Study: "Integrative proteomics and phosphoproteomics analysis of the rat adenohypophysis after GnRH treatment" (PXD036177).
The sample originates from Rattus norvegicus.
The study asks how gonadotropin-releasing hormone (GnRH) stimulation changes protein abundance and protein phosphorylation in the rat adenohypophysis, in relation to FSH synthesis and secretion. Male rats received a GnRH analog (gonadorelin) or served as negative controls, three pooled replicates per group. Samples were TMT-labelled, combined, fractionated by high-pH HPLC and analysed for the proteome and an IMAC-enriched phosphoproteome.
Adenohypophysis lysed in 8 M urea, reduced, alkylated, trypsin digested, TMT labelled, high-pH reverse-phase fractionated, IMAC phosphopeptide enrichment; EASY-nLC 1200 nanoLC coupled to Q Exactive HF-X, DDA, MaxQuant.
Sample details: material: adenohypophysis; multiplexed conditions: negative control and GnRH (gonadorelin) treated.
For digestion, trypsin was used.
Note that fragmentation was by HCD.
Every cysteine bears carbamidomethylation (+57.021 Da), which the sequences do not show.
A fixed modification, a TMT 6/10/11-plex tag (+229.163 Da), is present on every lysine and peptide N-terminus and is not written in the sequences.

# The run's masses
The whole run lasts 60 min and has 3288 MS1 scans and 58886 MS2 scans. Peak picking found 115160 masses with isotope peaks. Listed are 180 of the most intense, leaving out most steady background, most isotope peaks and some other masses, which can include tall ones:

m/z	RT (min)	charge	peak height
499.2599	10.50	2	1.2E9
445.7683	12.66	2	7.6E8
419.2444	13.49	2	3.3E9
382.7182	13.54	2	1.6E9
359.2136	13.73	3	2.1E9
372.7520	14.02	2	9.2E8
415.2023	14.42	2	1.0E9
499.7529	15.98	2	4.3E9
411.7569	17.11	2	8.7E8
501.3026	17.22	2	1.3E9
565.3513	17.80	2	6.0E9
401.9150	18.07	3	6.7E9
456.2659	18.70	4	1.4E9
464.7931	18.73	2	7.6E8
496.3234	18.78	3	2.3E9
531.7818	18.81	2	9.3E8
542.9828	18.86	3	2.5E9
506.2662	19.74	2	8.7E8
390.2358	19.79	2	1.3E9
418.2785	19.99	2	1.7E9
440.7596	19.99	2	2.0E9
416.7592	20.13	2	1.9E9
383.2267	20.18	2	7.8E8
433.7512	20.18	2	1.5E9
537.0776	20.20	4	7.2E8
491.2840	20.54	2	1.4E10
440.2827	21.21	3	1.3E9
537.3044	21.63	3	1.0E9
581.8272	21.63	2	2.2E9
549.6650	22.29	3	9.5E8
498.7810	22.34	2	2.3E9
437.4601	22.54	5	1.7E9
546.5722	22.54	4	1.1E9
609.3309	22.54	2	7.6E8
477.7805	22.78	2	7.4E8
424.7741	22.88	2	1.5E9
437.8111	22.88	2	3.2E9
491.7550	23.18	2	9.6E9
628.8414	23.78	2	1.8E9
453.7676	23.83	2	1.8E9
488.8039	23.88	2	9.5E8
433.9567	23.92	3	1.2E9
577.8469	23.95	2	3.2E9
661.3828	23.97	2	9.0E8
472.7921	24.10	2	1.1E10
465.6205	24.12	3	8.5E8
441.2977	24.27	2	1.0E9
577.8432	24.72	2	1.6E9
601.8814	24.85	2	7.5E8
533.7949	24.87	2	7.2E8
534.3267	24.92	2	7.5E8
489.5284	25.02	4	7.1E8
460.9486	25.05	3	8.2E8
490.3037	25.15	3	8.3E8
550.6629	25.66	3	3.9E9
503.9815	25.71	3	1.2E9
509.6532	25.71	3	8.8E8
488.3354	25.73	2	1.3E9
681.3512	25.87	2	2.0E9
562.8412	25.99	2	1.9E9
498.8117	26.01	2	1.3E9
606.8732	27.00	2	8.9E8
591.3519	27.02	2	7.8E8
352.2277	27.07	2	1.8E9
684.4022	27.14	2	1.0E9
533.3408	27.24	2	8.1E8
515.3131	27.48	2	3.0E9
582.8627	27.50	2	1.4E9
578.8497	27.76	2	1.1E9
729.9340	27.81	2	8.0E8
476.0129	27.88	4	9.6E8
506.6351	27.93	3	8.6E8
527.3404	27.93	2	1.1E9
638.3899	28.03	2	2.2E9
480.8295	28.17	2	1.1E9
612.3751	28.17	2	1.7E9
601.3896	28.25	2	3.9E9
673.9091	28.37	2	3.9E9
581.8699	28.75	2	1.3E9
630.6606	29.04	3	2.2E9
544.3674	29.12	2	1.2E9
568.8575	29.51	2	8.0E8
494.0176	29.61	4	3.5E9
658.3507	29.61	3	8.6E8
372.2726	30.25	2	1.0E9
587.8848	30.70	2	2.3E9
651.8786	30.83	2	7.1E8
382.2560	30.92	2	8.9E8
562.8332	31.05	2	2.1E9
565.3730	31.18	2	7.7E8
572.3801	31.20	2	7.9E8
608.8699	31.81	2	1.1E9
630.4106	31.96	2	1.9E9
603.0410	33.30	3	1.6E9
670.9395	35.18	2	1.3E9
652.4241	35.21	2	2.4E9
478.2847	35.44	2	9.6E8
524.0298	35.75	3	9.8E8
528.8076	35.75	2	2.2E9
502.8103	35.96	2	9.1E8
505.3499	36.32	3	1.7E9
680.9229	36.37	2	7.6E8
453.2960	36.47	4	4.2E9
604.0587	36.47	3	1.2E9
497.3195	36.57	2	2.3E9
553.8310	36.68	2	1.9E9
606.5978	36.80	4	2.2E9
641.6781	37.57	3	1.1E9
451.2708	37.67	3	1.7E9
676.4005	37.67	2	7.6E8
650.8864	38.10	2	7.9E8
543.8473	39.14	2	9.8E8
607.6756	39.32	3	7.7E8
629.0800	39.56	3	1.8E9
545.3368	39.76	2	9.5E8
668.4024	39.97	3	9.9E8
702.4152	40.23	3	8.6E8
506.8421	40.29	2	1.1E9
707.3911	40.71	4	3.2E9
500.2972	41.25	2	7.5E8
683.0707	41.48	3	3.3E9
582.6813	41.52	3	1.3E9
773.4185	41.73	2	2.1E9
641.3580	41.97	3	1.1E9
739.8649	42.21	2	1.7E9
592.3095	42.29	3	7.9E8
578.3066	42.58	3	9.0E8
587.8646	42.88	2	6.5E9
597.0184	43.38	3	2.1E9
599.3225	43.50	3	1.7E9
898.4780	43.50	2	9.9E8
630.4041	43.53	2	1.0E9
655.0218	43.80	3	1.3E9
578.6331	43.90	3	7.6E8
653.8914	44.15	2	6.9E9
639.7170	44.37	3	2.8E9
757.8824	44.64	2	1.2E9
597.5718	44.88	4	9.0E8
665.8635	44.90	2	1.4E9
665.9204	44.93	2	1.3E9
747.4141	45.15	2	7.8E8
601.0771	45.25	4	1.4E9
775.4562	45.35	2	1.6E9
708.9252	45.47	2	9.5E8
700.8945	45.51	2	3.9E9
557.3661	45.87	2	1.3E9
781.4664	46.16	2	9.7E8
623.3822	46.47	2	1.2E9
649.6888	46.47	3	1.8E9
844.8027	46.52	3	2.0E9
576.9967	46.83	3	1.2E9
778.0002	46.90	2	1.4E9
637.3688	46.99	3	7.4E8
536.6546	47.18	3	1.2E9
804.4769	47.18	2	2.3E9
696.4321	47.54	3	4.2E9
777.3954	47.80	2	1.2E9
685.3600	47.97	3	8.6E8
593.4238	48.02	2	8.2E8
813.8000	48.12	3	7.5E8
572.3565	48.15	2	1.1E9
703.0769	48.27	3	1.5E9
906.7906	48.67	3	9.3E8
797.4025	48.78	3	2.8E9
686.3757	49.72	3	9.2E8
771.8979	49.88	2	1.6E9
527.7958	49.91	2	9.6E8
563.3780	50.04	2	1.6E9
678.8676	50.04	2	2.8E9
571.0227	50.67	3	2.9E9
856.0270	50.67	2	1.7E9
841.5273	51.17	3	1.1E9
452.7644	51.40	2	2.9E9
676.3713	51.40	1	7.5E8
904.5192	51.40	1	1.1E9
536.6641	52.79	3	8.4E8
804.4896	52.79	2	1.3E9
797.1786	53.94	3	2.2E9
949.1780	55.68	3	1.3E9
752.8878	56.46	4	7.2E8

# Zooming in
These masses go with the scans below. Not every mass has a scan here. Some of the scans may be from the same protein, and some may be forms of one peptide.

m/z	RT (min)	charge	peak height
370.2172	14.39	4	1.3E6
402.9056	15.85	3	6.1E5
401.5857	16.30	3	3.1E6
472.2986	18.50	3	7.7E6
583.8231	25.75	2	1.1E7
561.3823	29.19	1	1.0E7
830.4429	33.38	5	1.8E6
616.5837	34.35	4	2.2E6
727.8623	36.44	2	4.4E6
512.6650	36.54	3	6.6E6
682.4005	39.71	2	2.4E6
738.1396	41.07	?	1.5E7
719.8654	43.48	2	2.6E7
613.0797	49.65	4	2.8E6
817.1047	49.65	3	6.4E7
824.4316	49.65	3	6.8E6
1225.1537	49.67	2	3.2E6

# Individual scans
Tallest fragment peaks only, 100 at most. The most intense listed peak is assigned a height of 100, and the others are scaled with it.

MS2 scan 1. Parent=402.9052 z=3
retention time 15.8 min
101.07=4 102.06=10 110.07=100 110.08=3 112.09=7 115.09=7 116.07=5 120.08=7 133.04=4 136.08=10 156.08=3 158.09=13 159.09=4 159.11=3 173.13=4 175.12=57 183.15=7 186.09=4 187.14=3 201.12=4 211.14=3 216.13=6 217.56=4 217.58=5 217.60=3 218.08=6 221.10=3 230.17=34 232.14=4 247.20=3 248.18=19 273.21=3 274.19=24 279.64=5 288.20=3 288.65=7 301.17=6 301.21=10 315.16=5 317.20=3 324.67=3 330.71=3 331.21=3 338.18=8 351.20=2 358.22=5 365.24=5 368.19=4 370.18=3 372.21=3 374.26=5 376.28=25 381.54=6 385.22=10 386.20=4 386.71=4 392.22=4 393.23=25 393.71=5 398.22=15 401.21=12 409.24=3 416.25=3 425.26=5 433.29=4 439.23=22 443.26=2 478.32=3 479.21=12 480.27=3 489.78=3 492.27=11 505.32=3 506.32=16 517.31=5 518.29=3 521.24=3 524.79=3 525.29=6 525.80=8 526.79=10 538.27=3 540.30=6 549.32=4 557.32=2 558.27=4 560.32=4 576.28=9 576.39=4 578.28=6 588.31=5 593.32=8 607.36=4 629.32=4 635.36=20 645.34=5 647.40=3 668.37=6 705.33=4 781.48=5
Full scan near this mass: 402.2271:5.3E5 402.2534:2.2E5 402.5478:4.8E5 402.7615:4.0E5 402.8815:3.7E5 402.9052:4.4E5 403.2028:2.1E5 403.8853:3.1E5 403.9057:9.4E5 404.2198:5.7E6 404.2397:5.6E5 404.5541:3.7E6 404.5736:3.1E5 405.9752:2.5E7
Proposed sequence: no reliable match

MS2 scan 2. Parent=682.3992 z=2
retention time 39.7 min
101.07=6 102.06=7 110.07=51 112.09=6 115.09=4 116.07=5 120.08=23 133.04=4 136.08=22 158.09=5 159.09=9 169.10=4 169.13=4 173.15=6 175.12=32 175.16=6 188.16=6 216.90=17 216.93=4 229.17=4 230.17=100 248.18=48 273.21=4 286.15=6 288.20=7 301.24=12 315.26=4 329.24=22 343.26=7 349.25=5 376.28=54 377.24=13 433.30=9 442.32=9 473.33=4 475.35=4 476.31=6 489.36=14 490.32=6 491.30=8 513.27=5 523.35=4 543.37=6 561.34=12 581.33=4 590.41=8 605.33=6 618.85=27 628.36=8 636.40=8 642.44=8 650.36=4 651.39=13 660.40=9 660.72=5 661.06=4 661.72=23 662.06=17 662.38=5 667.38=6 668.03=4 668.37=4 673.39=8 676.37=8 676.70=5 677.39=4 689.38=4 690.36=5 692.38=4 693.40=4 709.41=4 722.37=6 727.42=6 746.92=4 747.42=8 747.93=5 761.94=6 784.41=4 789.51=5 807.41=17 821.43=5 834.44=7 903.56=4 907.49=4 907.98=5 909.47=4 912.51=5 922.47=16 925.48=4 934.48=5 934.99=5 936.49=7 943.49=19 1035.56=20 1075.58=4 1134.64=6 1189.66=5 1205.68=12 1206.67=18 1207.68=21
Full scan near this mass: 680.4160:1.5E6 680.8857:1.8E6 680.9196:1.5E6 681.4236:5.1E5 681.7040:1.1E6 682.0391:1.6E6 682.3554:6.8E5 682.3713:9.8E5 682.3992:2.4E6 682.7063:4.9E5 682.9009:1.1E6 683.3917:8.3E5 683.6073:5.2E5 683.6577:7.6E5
Proposed sequence: VITVFNSAQR - 0.99
Fragment matches: 230.17 is whole tag, 175.12 is y1, 120.08 is immonium F, 329.24 is b1, 1035.56 is y9, 922.47 is y8, 301.24 is a1, 442.32 is b2, 642.44 is b4, 673.39 is p-H2O 2+, 101.07 is immonium Q, 543.37 is b3, 112.09 is immonium R-NH3, 722.37 is y6, 286.15 is y2-NH3, 158.09 is y1-NH3, 789.51 is b5, 1189.66 is b9, 821.43 is y7, 903.56 is b6

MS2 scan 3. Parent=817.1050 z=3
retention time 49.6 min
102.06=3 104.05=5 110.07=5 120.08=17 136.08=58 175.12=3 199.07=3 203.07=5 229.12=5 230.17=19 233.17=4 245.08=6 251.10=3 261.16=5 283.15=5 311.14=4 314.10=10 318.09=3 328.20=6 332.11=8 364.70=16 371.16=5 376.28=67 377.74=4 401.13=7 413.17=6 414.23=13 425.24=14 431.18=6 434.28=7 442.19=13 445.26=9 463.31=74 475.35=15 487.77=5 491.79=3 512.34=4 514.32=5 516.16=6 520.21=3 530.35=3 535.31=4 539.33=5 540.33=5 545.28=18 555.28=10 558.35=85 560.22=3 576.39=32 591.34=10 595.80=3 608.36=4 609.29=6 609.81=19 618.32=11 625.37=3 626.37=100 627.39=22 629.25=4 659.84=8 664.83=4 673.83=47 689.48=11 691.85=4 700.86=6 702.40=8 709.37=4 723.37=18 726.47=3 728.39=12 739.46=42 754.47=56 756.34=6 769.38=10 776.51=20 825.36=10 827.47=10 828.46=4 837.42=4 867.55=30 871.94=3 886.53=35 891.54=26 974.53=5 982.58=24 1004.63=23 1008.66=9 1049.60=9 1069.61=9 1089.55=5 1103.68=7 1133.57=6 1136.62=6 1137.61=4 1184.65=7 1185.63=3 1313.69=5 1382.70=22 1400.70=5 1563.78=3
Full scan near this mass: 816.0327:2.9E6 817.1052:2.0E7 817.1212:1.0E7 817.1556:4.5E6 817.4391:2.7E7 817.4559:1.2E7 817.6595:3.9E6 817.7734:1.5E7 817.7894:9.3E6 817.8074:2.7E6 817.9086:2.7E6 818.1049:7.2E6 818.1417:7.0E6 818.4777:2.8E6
Proposed sequence: NTLPVLDSDESYFLYSK - 0.99
Fragment matches: 626.37 is y3, 558.35 is b3, 463.31 is y2, 376.28 is y1, 136.08 is immonium Y, 754.47 is b5, 739.46 is y4, 886.53 is y5, 867.55 is b6, 982.58 is b7, 1382.70 is b11-H2O, 230.17 is whole tag, 120.08 is immonium F, 425.24 is int PVLD, 314.10 is int SDE-H2O, 1049.60 is y6, 1069.61 is b8, 332.11 is int SDE, 245.08 is int DE, 431.18 is int LDSD, 1136.62 is y7, 283.15 is int YF-CO, 1400.70 is b11, 203.07 is int DS, 540.33 is b3-H2O, 229.12 is int LD, 261.16 is int FL, 1313.69 is b10, 311.14 is int YF, 233.17 is int FL-CO, 608.36 is y3-H2O, 530.35 is a3, 318.09 is int DSD, 726.47 is a5, 251.10 is int SY, 1563.78 is b12, 102.06 is immonium E

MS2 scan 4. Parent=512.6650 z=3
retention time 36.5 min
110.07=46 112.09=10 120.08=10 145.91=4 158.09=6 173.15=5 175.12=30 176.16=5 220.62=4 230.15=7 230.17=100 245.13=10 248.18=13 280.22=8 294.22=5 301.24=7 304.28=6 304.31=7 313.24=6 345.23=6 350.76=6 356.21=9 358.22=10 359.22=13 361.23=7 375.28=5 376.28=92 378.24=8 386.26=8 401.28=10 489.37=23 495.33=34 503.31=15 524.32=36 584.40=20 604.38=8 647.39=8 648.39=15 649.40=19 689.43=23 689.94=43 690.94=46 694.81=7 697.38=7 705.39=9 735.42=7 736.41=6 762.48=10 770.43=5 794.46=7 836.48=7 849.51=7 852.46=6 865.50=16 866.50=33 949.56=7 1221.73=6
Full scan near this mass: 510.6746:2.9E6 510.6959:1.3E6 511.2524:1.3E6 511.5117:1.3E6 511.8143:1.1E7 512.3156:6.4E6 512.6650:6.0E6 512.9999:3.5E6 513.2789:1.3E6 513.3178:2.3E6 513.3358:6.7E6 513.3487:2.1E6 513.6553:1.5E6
Proposed sequence: KITMDLK - 0.60; alternatively KLTMDLK - 0.35
The I/L forms fit the peaks equally well.
Fragment matches (top candidate): 230.17 is whole tag, 376.28 is y1, 524.32 is b5 2+, 359.22 is y4-H2O 2+, 401.28 is b3 2+, 604.38 is y3, 949.56 is y6, 735.42 is y4, 350.76 is b2 2+, 294.22 is b1 2+

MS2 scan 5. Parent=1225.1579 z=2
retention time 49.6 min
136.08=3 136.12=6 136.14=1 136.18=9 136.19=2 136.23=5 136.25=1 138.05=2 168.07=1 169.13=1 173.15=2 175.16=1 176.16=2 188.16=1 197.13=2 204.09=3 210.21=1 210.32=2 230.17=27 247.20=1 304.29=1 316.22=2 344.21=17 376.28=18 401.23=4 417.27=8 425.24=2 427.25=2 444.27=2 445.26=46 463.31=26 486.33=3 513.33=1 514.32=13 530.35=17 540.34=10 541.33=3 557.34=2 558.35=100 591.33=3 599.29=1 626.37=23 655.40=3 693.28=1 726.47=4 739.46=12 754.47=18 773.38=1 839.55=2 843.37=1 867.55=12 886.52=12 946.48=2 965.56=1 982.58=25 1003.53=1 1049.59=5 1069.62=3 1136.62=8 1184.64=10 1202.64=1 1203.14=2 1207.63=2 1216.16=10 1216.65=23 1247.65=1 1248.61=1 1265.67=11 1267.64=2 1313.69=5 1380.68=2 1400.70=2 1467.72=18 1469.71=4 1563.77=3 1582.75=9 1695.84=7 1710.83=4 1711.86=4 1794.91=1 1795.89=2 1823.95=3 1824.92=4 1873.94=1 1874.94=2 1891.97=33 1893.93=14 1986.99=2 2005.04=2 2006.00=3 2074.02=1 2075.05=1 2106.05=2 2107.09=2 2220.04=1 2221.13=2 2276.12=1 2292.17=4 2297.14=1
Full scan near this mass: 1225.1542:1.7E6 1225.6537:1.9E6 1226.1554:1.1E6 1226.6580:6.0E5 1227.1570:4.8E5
The same neutral mass as scan 3, at another charge and at about the same time. Shared peaks include that scan's b12, y1, y2, y3, y4, y5, y6 and y7.
Proposed sequence: NTLPVLDSDESYFLYSK - 0.99
Fragment matches: 558.35 is b3, 445.26 is b2, 1891.97 is y14, 230.17 is whole tag, 463.31 is y2, 982.58 is b7, 626.37 is y3, 1216.65 is p-NH3 2+, 754.47 is b5, 1467.72 is y10, 376.28 is y1, 344.21 is b1, 530.35 is a3, 886.52 is y5, 739.46 is y4, 867.55 is b6, 1265.67 is y8, 1216.16 is p-H2O 2+, 1184.64 is b9, 540.34 is b3-H2O, 1582.75 is y11, 1136.62 is y7, 417.27 is a2, 1695.84 is y12, 1049.59 is y6, 1313.69 is b10, 726.47 is a5, 1710.83 is b13, 655.40 is b4, 1069.62 is b8, 1563.77 is b12, 136.08 is immonium Y, 316.22 is a1, 1986.99 is b15, 1380.68 is y9, 427.25 is b2-H2O, 946.48 is y14 2+, 1400.70 is b11, 1874.94 is y14-NH3, 425.24 is int PVLD, 2005.04 is y15, 197.13 is int PV, 839.55 is a6, 1873.94 is y14-H2O, 169.13 is int PV-CO, 1794.91 is y13, 2074.02 is b16, 1247.65 is y8-H2O

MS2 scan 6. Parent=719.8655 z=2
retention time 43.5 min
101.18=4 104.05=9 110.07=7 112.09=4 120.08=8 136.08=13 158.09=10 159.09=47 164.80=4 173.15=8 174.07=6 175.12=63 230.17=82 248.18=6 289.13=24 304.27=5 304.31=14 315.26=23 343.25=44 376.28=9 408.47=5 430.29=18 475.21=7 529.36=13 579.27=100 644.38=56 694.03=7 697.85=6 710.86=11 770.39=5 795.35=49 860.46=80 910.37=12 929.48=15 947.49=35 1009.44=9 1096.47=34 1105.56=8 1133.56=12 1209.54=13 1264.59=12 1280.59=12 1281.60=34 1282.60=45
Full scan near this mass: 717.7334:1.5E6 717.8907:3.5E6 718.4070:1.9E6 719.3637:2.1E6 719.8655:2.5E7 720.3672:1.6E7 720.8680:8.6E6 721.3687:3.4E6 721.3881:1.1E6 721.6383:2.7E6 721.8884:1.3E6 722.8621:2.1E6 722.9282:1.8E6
Proposed sequence: LSVDTDSWMR - 0.99
Fragment matches: 579.27 is y4, 230.17 is whole tag, 860.46 is b6, 175.12 is y1, 644.38 is b4, 795.35 is y6, 159.09 is immonium W, 343.25 is b1, 947.49 is b7, 1096.47 is y9, 289.13 is y2-NH3, 315.26 is a1, 430.29 is b2, 929.48 is b7-H2O, 529.36 is b3, 1133.56 is b8, 910.37 is y7, 710.86 is p-H2O 2+, 158.09 is y1-NH3, 104.05 is immonium M, 1009.44 is y8, 475.21 is y3-NH3, 112.09 is immonium R-NH3

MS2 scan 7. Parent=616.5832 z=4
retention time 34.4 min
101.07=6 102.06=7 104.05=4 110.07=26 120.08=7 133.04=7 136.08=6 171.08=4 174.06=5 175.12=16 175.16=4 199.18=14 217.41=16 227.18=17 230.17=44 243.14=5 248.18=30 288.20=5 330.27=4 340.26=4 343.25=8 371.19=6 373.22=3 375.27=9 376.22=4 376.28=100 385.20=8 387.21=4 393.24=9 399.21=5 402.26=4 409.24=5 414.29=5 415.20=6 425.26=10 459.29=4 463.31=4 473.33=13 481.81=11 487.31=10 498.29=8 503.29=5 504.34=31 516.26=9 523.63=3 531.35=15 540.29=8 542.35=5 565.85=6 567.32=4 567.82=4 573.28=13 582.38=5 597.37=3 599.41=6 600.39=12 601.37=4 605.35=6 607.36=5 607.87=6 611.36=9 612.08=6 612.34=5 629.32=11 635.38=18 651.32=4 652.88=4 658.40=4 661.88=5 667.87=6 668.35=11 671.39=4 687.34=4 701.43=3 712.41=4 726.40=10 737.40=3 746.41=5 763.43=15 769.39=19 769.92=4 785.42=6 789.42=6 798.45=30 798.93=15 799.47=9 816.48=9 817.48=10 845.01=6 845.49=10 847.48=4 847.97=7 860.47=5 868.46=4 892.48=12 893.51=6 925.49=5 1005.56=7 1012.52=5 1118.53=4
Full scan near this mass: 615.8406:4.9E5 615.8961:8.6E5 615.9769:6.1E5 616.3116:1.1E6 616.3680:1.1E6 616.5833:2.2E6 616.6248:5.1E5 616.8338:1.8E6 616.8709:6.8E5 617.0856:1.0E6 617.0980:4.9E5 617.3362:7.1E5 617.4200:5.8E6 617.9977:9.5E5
Proposed sequence: FIDKVCTESGVTQDHIR - 0.99
Fragment matches: 230.17 is whole tag, 110.07 is immonium H, 769.39 is y6, 175.12 is y1, 531.35 is b5 2+, 668.35 is y5, 481.81 is b4 2+, 425.26 is y3, 726.40 is b8 2+, 611.36 is b6 2+, 385.20 is y6 2+, 540.29 is y4, 120.08 is immonium F, 133.04 is immonium C(cam), 847.97 is b11 2+, 102.06 is immonium E, 789.42 is b10-H2O 2+, 101.07 is immonium Q, 605.35 is b3, 612.08 is p-H2O 4+, 661.88 is b7 2+, 1012.52 is y9, 925.49 is y8, 288.20 is y2, 868.46 is y7, 651.32 is y5-NH3, 652.88 is b7-H2O 2+, 769.92 is b9 2+

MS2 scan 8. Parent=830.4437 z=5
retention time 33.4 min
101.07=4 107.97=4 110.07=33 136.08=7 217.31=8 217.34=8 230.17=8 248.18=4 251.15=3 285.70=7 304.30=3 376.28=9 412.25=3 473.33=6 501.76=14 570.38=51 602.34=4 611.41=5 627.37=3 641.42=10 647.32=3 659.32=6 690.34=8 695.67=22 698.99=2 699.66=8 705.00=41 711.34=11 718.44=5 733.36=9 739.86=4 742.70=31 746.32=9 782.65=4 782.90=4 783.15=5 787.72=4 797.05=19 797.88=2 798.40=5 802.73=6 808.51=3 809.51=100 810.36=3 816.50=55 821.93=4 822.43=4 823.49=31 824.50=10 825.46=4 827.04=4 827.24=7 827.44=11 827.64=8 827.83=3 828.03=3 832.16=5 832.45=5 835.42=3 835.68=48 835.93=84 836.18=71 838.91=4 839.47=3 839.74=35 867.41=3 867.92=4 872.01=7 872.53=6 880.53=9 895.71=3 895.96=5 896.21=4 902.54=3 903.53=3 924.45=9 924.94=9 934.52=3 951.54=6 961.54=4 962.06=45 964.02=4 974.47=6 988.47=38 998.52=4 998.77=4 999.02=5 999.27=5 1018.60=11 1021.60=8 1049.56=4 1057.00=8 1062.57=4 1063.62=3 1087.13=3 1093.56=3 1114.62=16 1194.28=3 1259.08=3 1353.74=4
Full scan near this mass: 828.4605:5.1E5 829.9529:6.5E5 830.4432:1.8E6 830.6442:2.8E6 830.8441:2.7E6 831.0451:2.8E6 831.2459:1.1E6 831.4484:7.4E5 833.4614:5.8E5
Proposed sequence: GSIDREDGSFQGPTGNQHIYQPVGKPDPAAPPK - 0.99
Fragment matches: 809.51 is y6, 816.50 is y12 2+, 570.38 is y3, 962.06 is y14 2+, 705.00 is b18 3+, 988.47 is b17 2+, 839.74 is b21 3+, 110.07 is immonium H, 823.49 is int PVGKPD, 742.70 is b19 3+, 797.05 is b20 3+, 501.76 is b7 2+, 827.44 is p-NH3 5+ 2nd isotope, 1018.60 is y15 2+, 711.34 is b11 2+, 641.42 is y4, 376.28 is y1, 880.53 is y13 2+, 924.45 is b16 2+, 827.64 is p-NH3 5+ 3rd isotope, 1057.00 is b18 2+, 1021.60 is y8, 230.17 is whole tag, 285.70 is y3 2+, 872.01 is y13-NH3 2+, 827.24 is p-NH3 5+ isotope, 136.08 is immonium Y, 473.33 is y2, 611.41 is int PVGK, 718.44 is y10 2+, 739.86 is b12 2+, 838.91 is b14 2+, 1049.56 is y26 3+, 867.92 is b15 2+ isotope, 827.04 is p-NH3 5+, 602.34 is b4, 101.07 is immonium Q, 251.15 is int HI, 627.37 is int GKPD, 1087.13 is y16 2+, 647.32 is b10 2+, 867.41 is b15 2+

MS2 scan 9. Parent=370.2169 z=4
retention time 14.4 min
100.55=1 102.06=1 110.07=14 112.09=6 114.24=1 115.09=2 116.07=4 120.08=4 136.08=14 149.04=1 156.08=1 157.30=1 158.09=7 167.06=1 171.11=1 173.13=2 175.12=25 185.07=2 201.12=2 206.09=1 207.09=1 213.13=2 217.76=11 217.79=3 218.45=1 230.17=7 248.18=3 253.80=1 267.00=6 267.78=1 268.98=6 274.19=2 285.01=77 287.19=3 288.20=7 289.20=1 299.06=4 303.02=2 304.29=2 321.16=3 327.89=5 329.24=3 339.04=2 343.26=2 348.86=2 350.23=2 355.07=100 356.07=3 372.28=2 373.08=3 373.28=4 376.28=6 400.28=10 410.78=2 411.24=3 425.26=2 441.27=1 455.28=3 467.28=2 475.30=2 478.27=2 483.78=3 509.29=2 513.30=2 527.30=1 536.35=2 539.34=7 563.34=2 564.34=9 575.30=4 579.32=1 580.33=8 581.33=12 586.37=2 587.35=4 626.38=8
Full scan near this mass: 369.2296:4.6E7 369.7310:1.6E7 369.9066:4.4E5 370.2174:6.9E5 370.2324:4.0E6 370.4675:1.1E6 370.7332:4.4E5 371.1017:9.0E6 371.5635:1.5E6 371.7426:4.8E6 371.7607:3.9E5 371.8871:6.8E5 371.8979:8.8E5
Proposed sequence: VPRPTEGSHLR - 0.95
Fragment matches: 175.12 is y1, 110.07 is immonium H, 158.09 is y1-NH3, 230.17 is whole tag, 288.20 is y2, 112.09 is immonium R-NH3, 575.30 is y10 2+, 329.24 is b1, 483.78 is b7 2+, 455.28 is b6 2+, 425.26 is y3, 213.13 is y3 2+, 527.30 is b8 2+, 102.06 is immonium E

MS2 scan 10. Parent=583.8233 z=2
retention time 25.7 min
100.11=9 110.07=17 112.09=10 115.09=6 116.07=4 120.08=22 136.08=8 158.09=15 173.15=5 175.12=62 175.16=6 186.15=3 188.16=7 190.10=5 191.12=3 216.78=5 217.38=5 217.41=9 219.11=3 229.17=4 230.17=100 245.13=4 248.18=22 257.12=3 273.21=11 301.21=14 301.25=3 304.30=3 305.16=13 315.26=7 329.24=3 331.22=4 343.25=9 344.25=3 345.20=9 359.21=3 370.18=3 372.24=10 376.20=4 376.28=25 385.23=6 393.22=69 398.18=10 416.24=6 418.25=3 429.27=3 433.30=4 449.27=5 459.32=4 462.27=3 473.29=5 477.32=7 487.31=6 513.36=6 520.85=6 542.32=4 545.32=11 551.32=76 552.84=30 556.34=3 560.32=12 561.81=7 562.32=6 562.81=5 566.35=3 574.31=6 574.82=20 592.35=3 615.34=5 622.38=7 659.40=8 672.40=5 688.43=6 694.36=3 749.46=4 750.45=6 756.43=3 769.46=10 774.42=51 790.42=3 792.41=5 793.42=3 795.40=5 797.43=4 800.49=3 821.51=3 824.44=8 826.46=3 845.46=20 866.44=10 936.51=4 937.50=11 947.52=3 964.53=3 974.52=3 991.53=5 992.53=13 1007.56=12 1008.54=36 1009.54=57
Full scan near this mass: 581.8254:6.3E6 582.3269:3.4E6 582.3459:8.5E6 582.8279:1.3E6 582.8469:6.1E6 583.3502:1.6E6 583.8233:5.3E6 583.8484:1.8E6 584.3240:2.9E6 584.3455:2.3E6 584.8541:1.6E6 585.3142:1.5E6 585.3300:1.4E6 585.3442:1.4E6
Proposed sequence: AATSVDAFR - 0.99
Fragment matches: 230.17 is whole tag, 393.22 is y3, 175.12 is y1, 774.42 is b6, 120.08 is immonium F, 845.46 is b7, 574.82 is p-H2O 2+, 158.09 is y1-NH3, 301.21 is b1, 305.16 is y2-NH3, 992.53 is b8, 560.32 is b4, 273.21 is a1, 372.24 is b2, 112.09 is immonium R-NH3, 866.44 is y8, 659.40 is b5, 795.40 is y7, 473.29 is b3, 542.32 is b4-H2O, 376.20 is y3-NH3, 694.36 is y6, 344.25 is a2, 964.53 is a8, 974.52 is b8-H2O

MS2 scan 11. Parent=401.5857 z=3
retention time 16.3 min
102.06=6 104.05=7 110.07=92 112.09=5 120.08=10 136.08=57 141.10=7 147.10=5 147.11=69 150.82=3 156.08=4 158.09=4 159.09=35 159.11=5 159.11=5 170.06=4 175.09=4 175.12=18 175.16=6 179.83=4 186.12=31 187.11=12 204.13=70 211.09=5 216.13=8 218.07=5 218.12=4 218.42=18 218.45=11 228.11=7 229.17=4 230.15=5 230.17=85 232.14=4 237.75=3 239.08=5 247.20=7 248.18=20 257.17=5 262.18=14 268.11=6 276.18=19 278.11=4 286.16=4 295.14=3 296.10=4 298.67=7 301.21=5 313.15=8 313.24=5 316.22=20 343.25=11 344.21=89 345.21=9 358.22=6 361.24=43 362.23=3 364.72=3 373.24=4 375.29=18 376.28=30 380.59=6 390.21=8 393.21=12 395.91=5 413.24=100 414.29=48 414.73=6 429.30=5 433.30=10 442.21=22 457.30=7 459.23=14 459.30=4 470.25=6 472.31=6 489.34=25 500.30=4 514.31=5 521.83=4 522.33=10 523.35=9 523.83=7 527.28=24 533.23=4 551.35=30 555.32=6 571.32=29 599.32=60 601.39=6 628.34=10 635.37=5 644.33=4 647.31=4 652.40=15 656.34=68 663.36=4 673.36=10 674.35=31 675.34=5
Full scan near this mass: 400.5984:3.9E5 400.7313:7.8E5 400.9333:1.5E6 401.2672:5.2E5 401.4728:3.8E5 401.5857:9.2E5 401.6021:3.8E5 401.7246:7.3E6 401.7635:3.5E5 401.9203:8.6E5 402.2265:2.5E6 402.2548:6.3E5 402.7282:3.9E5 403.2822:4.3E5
Proposed sequence: none found

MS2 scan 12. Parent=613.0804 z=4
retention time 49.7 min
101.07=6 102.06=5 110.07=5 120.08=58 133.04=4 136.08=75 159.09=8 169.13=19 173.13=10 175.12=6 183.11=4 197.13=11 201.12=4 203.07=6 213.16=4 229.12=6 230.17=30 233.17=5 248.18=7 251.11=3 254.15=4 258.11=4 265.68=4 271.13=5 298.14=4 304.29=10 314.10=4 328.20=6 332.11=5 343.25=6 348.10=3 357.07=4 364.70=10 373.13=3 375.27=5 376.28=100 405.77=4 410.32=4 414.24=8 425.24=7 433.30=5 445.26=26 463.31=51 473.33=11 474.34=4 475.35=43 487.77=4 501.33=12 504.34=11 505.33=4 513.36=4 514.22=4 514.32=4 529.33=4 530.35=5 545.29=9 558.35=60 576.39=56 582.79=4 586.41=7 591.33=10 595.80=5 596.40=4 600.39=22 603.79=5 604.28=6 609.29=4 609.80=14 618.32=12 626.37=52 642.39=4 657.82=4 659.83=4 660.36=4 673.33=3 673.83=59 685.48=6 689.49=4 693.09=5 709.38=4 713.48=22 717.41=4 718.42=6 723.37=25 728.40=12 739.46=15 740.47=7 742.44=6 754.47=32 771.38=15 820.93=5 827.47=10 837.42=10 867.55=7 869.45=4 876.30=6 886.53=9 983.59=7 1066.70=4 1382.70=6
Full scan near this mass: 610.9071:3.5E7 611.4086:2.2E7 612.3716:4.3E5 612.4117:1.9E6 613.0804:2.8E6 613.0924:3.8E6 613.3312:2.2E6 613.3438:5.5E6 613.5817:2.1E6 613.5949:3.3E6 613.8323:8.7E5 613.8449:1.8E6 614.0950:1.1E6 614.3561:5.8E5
Same neutral mass as scan 3, at another charge and at about the same time. Recurring here: scan 3's b3, b5, b6, y1, y2, y3, y4 and y5.
Proposed sequence: NTLPVLDSDESYFLYSK - 0.99
Fragment matches: 376.28 is y1, 136.08 is immonium Y, 558.35 is b3, 120.08 is immonium F, 626.37 is y3, 463.31 is y2, 754.47 is b5, 230.17 is whole tag, 445.26 is b2, 739.46 is y4, 886.53 is y5, 867.55 is b6, 425.24 is int PVLD, 1382.70 is b11-H2O, 530.35 is a3, 102.06 is immonium E, 332.11 is int SDE, 314.10 is int SDE-H2O

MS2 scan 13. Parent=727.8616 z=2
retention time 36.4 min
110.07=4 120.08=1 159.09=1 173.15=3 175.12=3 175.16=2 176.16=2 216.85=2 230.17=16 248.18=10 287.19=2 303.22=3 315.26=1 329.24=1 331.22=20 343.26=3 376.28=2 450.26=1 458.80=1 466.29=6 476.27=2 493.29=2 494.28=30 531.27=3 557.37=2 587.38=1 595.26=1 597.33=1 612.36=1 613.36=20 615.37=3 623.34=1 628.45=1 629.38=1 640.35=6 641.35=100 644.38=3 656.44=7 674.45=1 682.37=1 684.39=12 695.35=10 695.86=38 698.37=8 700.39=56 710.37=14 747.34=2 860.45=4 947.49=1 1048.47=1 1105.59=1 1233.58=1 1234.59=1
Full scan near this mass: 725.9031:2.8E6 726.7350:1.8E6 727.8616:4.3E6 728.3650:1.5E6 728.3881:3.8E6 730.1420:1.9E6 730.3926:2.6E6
Relative to scan 6, this peptide measures about 15.99 Da heavier. Recurring here: that scan's b1, b4, b6, b7 and y1.
Proposed sequence: LSVDTDSWM[Oxidation]R - 0.90
Fragment matches: 695.86 is p-CH4SO 2+, 230.17 is whole tag, 860.45 is b6, 531.27 is y4-CH4SO, 175.12 is y1, 644.38 is b4, 343.26 is b1, 747.34 is y6-CH4SO, 947.49 is b7, 1048.47 is y9-CH4SO, 315.26 is a1, 159.09 is immonium W

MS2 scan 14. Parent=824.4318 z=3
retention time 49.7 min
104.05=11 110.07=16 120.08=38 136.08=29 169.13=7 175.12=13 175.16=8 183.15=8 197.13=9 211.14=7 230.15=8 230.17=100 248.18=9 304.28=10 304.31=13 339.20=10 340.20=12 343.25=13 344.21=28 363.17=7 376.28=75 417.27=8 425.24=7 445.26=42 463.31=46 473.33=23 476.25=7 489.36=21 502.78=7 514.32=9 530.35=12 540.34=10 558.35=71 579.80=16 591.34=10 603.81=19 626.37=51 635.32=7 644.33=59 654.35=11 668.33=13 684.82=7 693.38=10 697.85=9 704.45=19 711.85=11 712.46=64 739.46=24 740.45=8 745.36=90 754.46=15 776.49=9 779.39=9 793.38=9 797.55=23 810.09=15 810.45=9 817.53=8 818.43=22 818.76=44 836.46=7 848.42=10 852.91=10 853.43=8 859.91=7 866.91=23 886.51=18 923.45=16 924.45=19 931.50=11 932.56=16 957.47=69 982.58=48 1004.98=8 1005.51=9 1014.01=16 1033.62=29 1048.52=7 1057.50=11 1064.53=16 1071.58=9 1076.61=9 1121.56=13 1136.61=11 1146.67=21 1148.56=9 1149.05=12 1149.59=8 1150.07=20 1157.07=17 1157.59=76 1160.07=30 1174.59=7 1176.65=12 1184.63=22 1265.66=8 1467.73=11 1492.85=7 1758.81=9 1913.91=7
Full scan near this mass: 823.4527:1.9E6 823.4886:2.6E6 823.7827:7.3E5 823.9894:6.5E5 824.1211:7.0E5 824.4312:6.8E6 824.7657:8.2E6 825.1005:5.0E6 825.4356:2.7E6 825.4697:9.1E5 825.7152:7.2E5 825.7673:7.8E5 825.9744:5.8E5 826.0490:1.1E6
Compared with scan 5, the neutral mass is about 21.97 Da heavier. Recurring here: scan 5's b7, b9, y1, y2, y3, y4, y5 and y7. Shifted by that mass, divided by the ion's charge: that scan's y14 to 1913.91, y14 2+ to 957.47.
Proposed sequence: NTLPVLDSDESYFLYSK and a sodium ion in place of a proton (+21.982 Da), position not fixed by the fragments - 0.90
Fragment matches: 230.17 is whole tag, 745.36 is y10 2+, 376.28 is y1, 558.35 is b3, 957.47 is y14 2+, 644.33 is y8 2+, 626.37 is y3, 982.58 is b7, 463.31 is y2, 818.76 is p-NH3 3+, 445.26 is b2, 120.08 is immonium F, 136.08 is immonium Y, 344.21 is b1, 739.46 is y4, 1184.63 is b9, 818.43 is p-H2O 3+, 886.51 is y5, 1064.53 is y16 2+, 1014.01 is y15 2+, 754.46 is b5, 530.35 is a3, 1136.61 is y7, 540.34 is b3-H2O, 1005.51 is y15-NH3 2+, 197.13 is int PV, 417.27 is a2, 183.15 is int LP-CO, 211.14 is int LP, 169.13 is int PV-CO, 635.32 is y8-H2O 2+, 1913.91 is y14

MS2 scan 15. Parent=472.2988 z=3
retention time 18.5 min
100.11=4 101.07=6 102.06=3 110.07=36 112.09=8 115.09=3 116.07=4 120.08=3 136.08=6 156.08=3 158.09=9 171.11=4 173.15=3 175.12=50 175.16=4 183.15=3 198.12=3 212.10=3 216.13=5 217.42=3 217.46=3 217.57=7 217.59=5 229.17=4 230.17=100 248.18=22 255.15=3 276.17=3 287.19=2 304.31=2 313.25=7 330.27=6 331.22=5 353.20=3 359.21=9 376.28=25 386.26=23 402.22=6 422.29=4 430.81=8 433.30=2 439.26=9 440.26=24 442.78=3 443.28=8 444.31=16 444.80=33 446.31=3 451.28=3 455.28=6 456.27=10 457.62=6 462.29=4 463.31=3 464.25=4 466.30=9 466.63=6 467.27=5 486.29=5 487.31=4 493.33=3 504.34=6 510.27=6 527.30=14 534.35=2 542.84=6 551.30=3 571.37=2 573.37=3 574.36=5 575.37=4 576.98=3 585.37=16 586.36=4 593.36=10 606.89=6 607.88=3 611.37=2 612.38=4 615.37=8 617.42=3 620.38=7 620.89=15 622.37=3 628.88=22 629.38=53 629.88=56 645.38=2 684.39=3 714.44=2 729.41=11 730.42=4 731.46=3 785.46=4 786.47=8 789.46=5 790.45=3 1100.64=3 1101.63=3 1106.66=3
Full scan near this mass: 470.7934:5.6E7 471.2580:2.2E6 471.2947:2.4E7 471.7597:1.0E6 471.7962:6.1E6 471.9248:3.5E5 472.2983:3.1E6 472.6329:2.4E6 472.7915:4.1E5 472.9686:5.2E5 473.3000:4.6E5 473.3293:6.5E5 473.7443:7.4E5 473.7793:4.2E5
Proposed sequence: TLSKPPSAR - 0.99
Fragment matches: 230.17 is whole tag, 175.12 is y1, 444.80 is b4 2+, 585.37 is b7 2+, 620.89 is b8 2+, 527.30 is y5, 158.09 is y1-NH3, 112.09 is immonium R-NH3, 510.27 is y5-NH3, 542.84 is y8 2+, 331.22 is b1, 486.29 is y7 2+, 612.38 is b8-NH3 2+, 442.78 is y6 2+, 493.33 is b5 2+, 255.15 is y5-H2O 2+

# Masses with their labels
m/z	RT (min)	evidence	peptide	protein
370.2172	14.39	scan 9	VPRPTEGSHLR	Sbf2
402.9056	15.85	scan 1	not assigned	-
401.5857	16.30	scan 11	not assigned	-
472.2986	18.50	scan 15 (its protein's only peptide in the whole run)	TLSKPPSAR	Borcs6 (rests on one peptide)
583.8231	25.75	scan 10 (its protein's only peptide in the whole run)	AATSVDAFR	Gfod2 (rests on one peptide)
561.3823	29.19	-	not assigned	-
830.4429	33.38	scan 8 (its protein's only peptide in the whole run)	GSIDREDGSFQGPTGNQHIYQPVGKPDPAAPPK	Ptk2 (rests on one peptide)
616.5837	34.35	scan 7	FIDKVCTESGVTQDHIR	Sbf2
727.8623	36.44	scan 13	LSVDTDSWM[Oxidation]R	Ig gamma-2C chain C region (P20762)
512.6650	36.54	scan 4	KITMDLK (I or L uncertain)	Sbf2
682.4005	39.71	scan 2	VITVFNSAQR	Sbf2
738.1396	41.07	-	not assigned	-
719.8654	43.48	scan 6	LSVDTDSWMR	Ig gamma-2C chain C region (P20762)
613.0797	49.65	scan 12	NTLPVLDSDESYFLYSK	Ig gamma-2C chain C region (P20762)
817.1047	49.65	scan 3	NTLPVLDSDESYFLYSK	Ig gamma-2C chain C region (P20762)
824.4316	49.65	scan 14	NTLPVLDSDESYFLYSK and a sodium ion in place of a proton (+21.982 Da), position not fixed by the fragments	Ig gamma-2C chain C region (P20762)
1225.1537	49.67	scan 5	NTLPVLDSDESYFLYSK	Ig gamma-2C chain C region (P20762)

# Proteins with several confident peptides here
- Scans 2, 4, 7 and 9: 4 peptides of SET binding factor 2 (Sbf2, A0A8I6A009). These scans cover residues 476-486, 539-548, 820-836 and 1721-1727 of its 1904 residues.
- Scans 3, 5, 6, 12, 13 and 14: 2 peptides of Ig gamma-2C chain C region (P20762). These scans cover residues 275-301 of its 329 residues.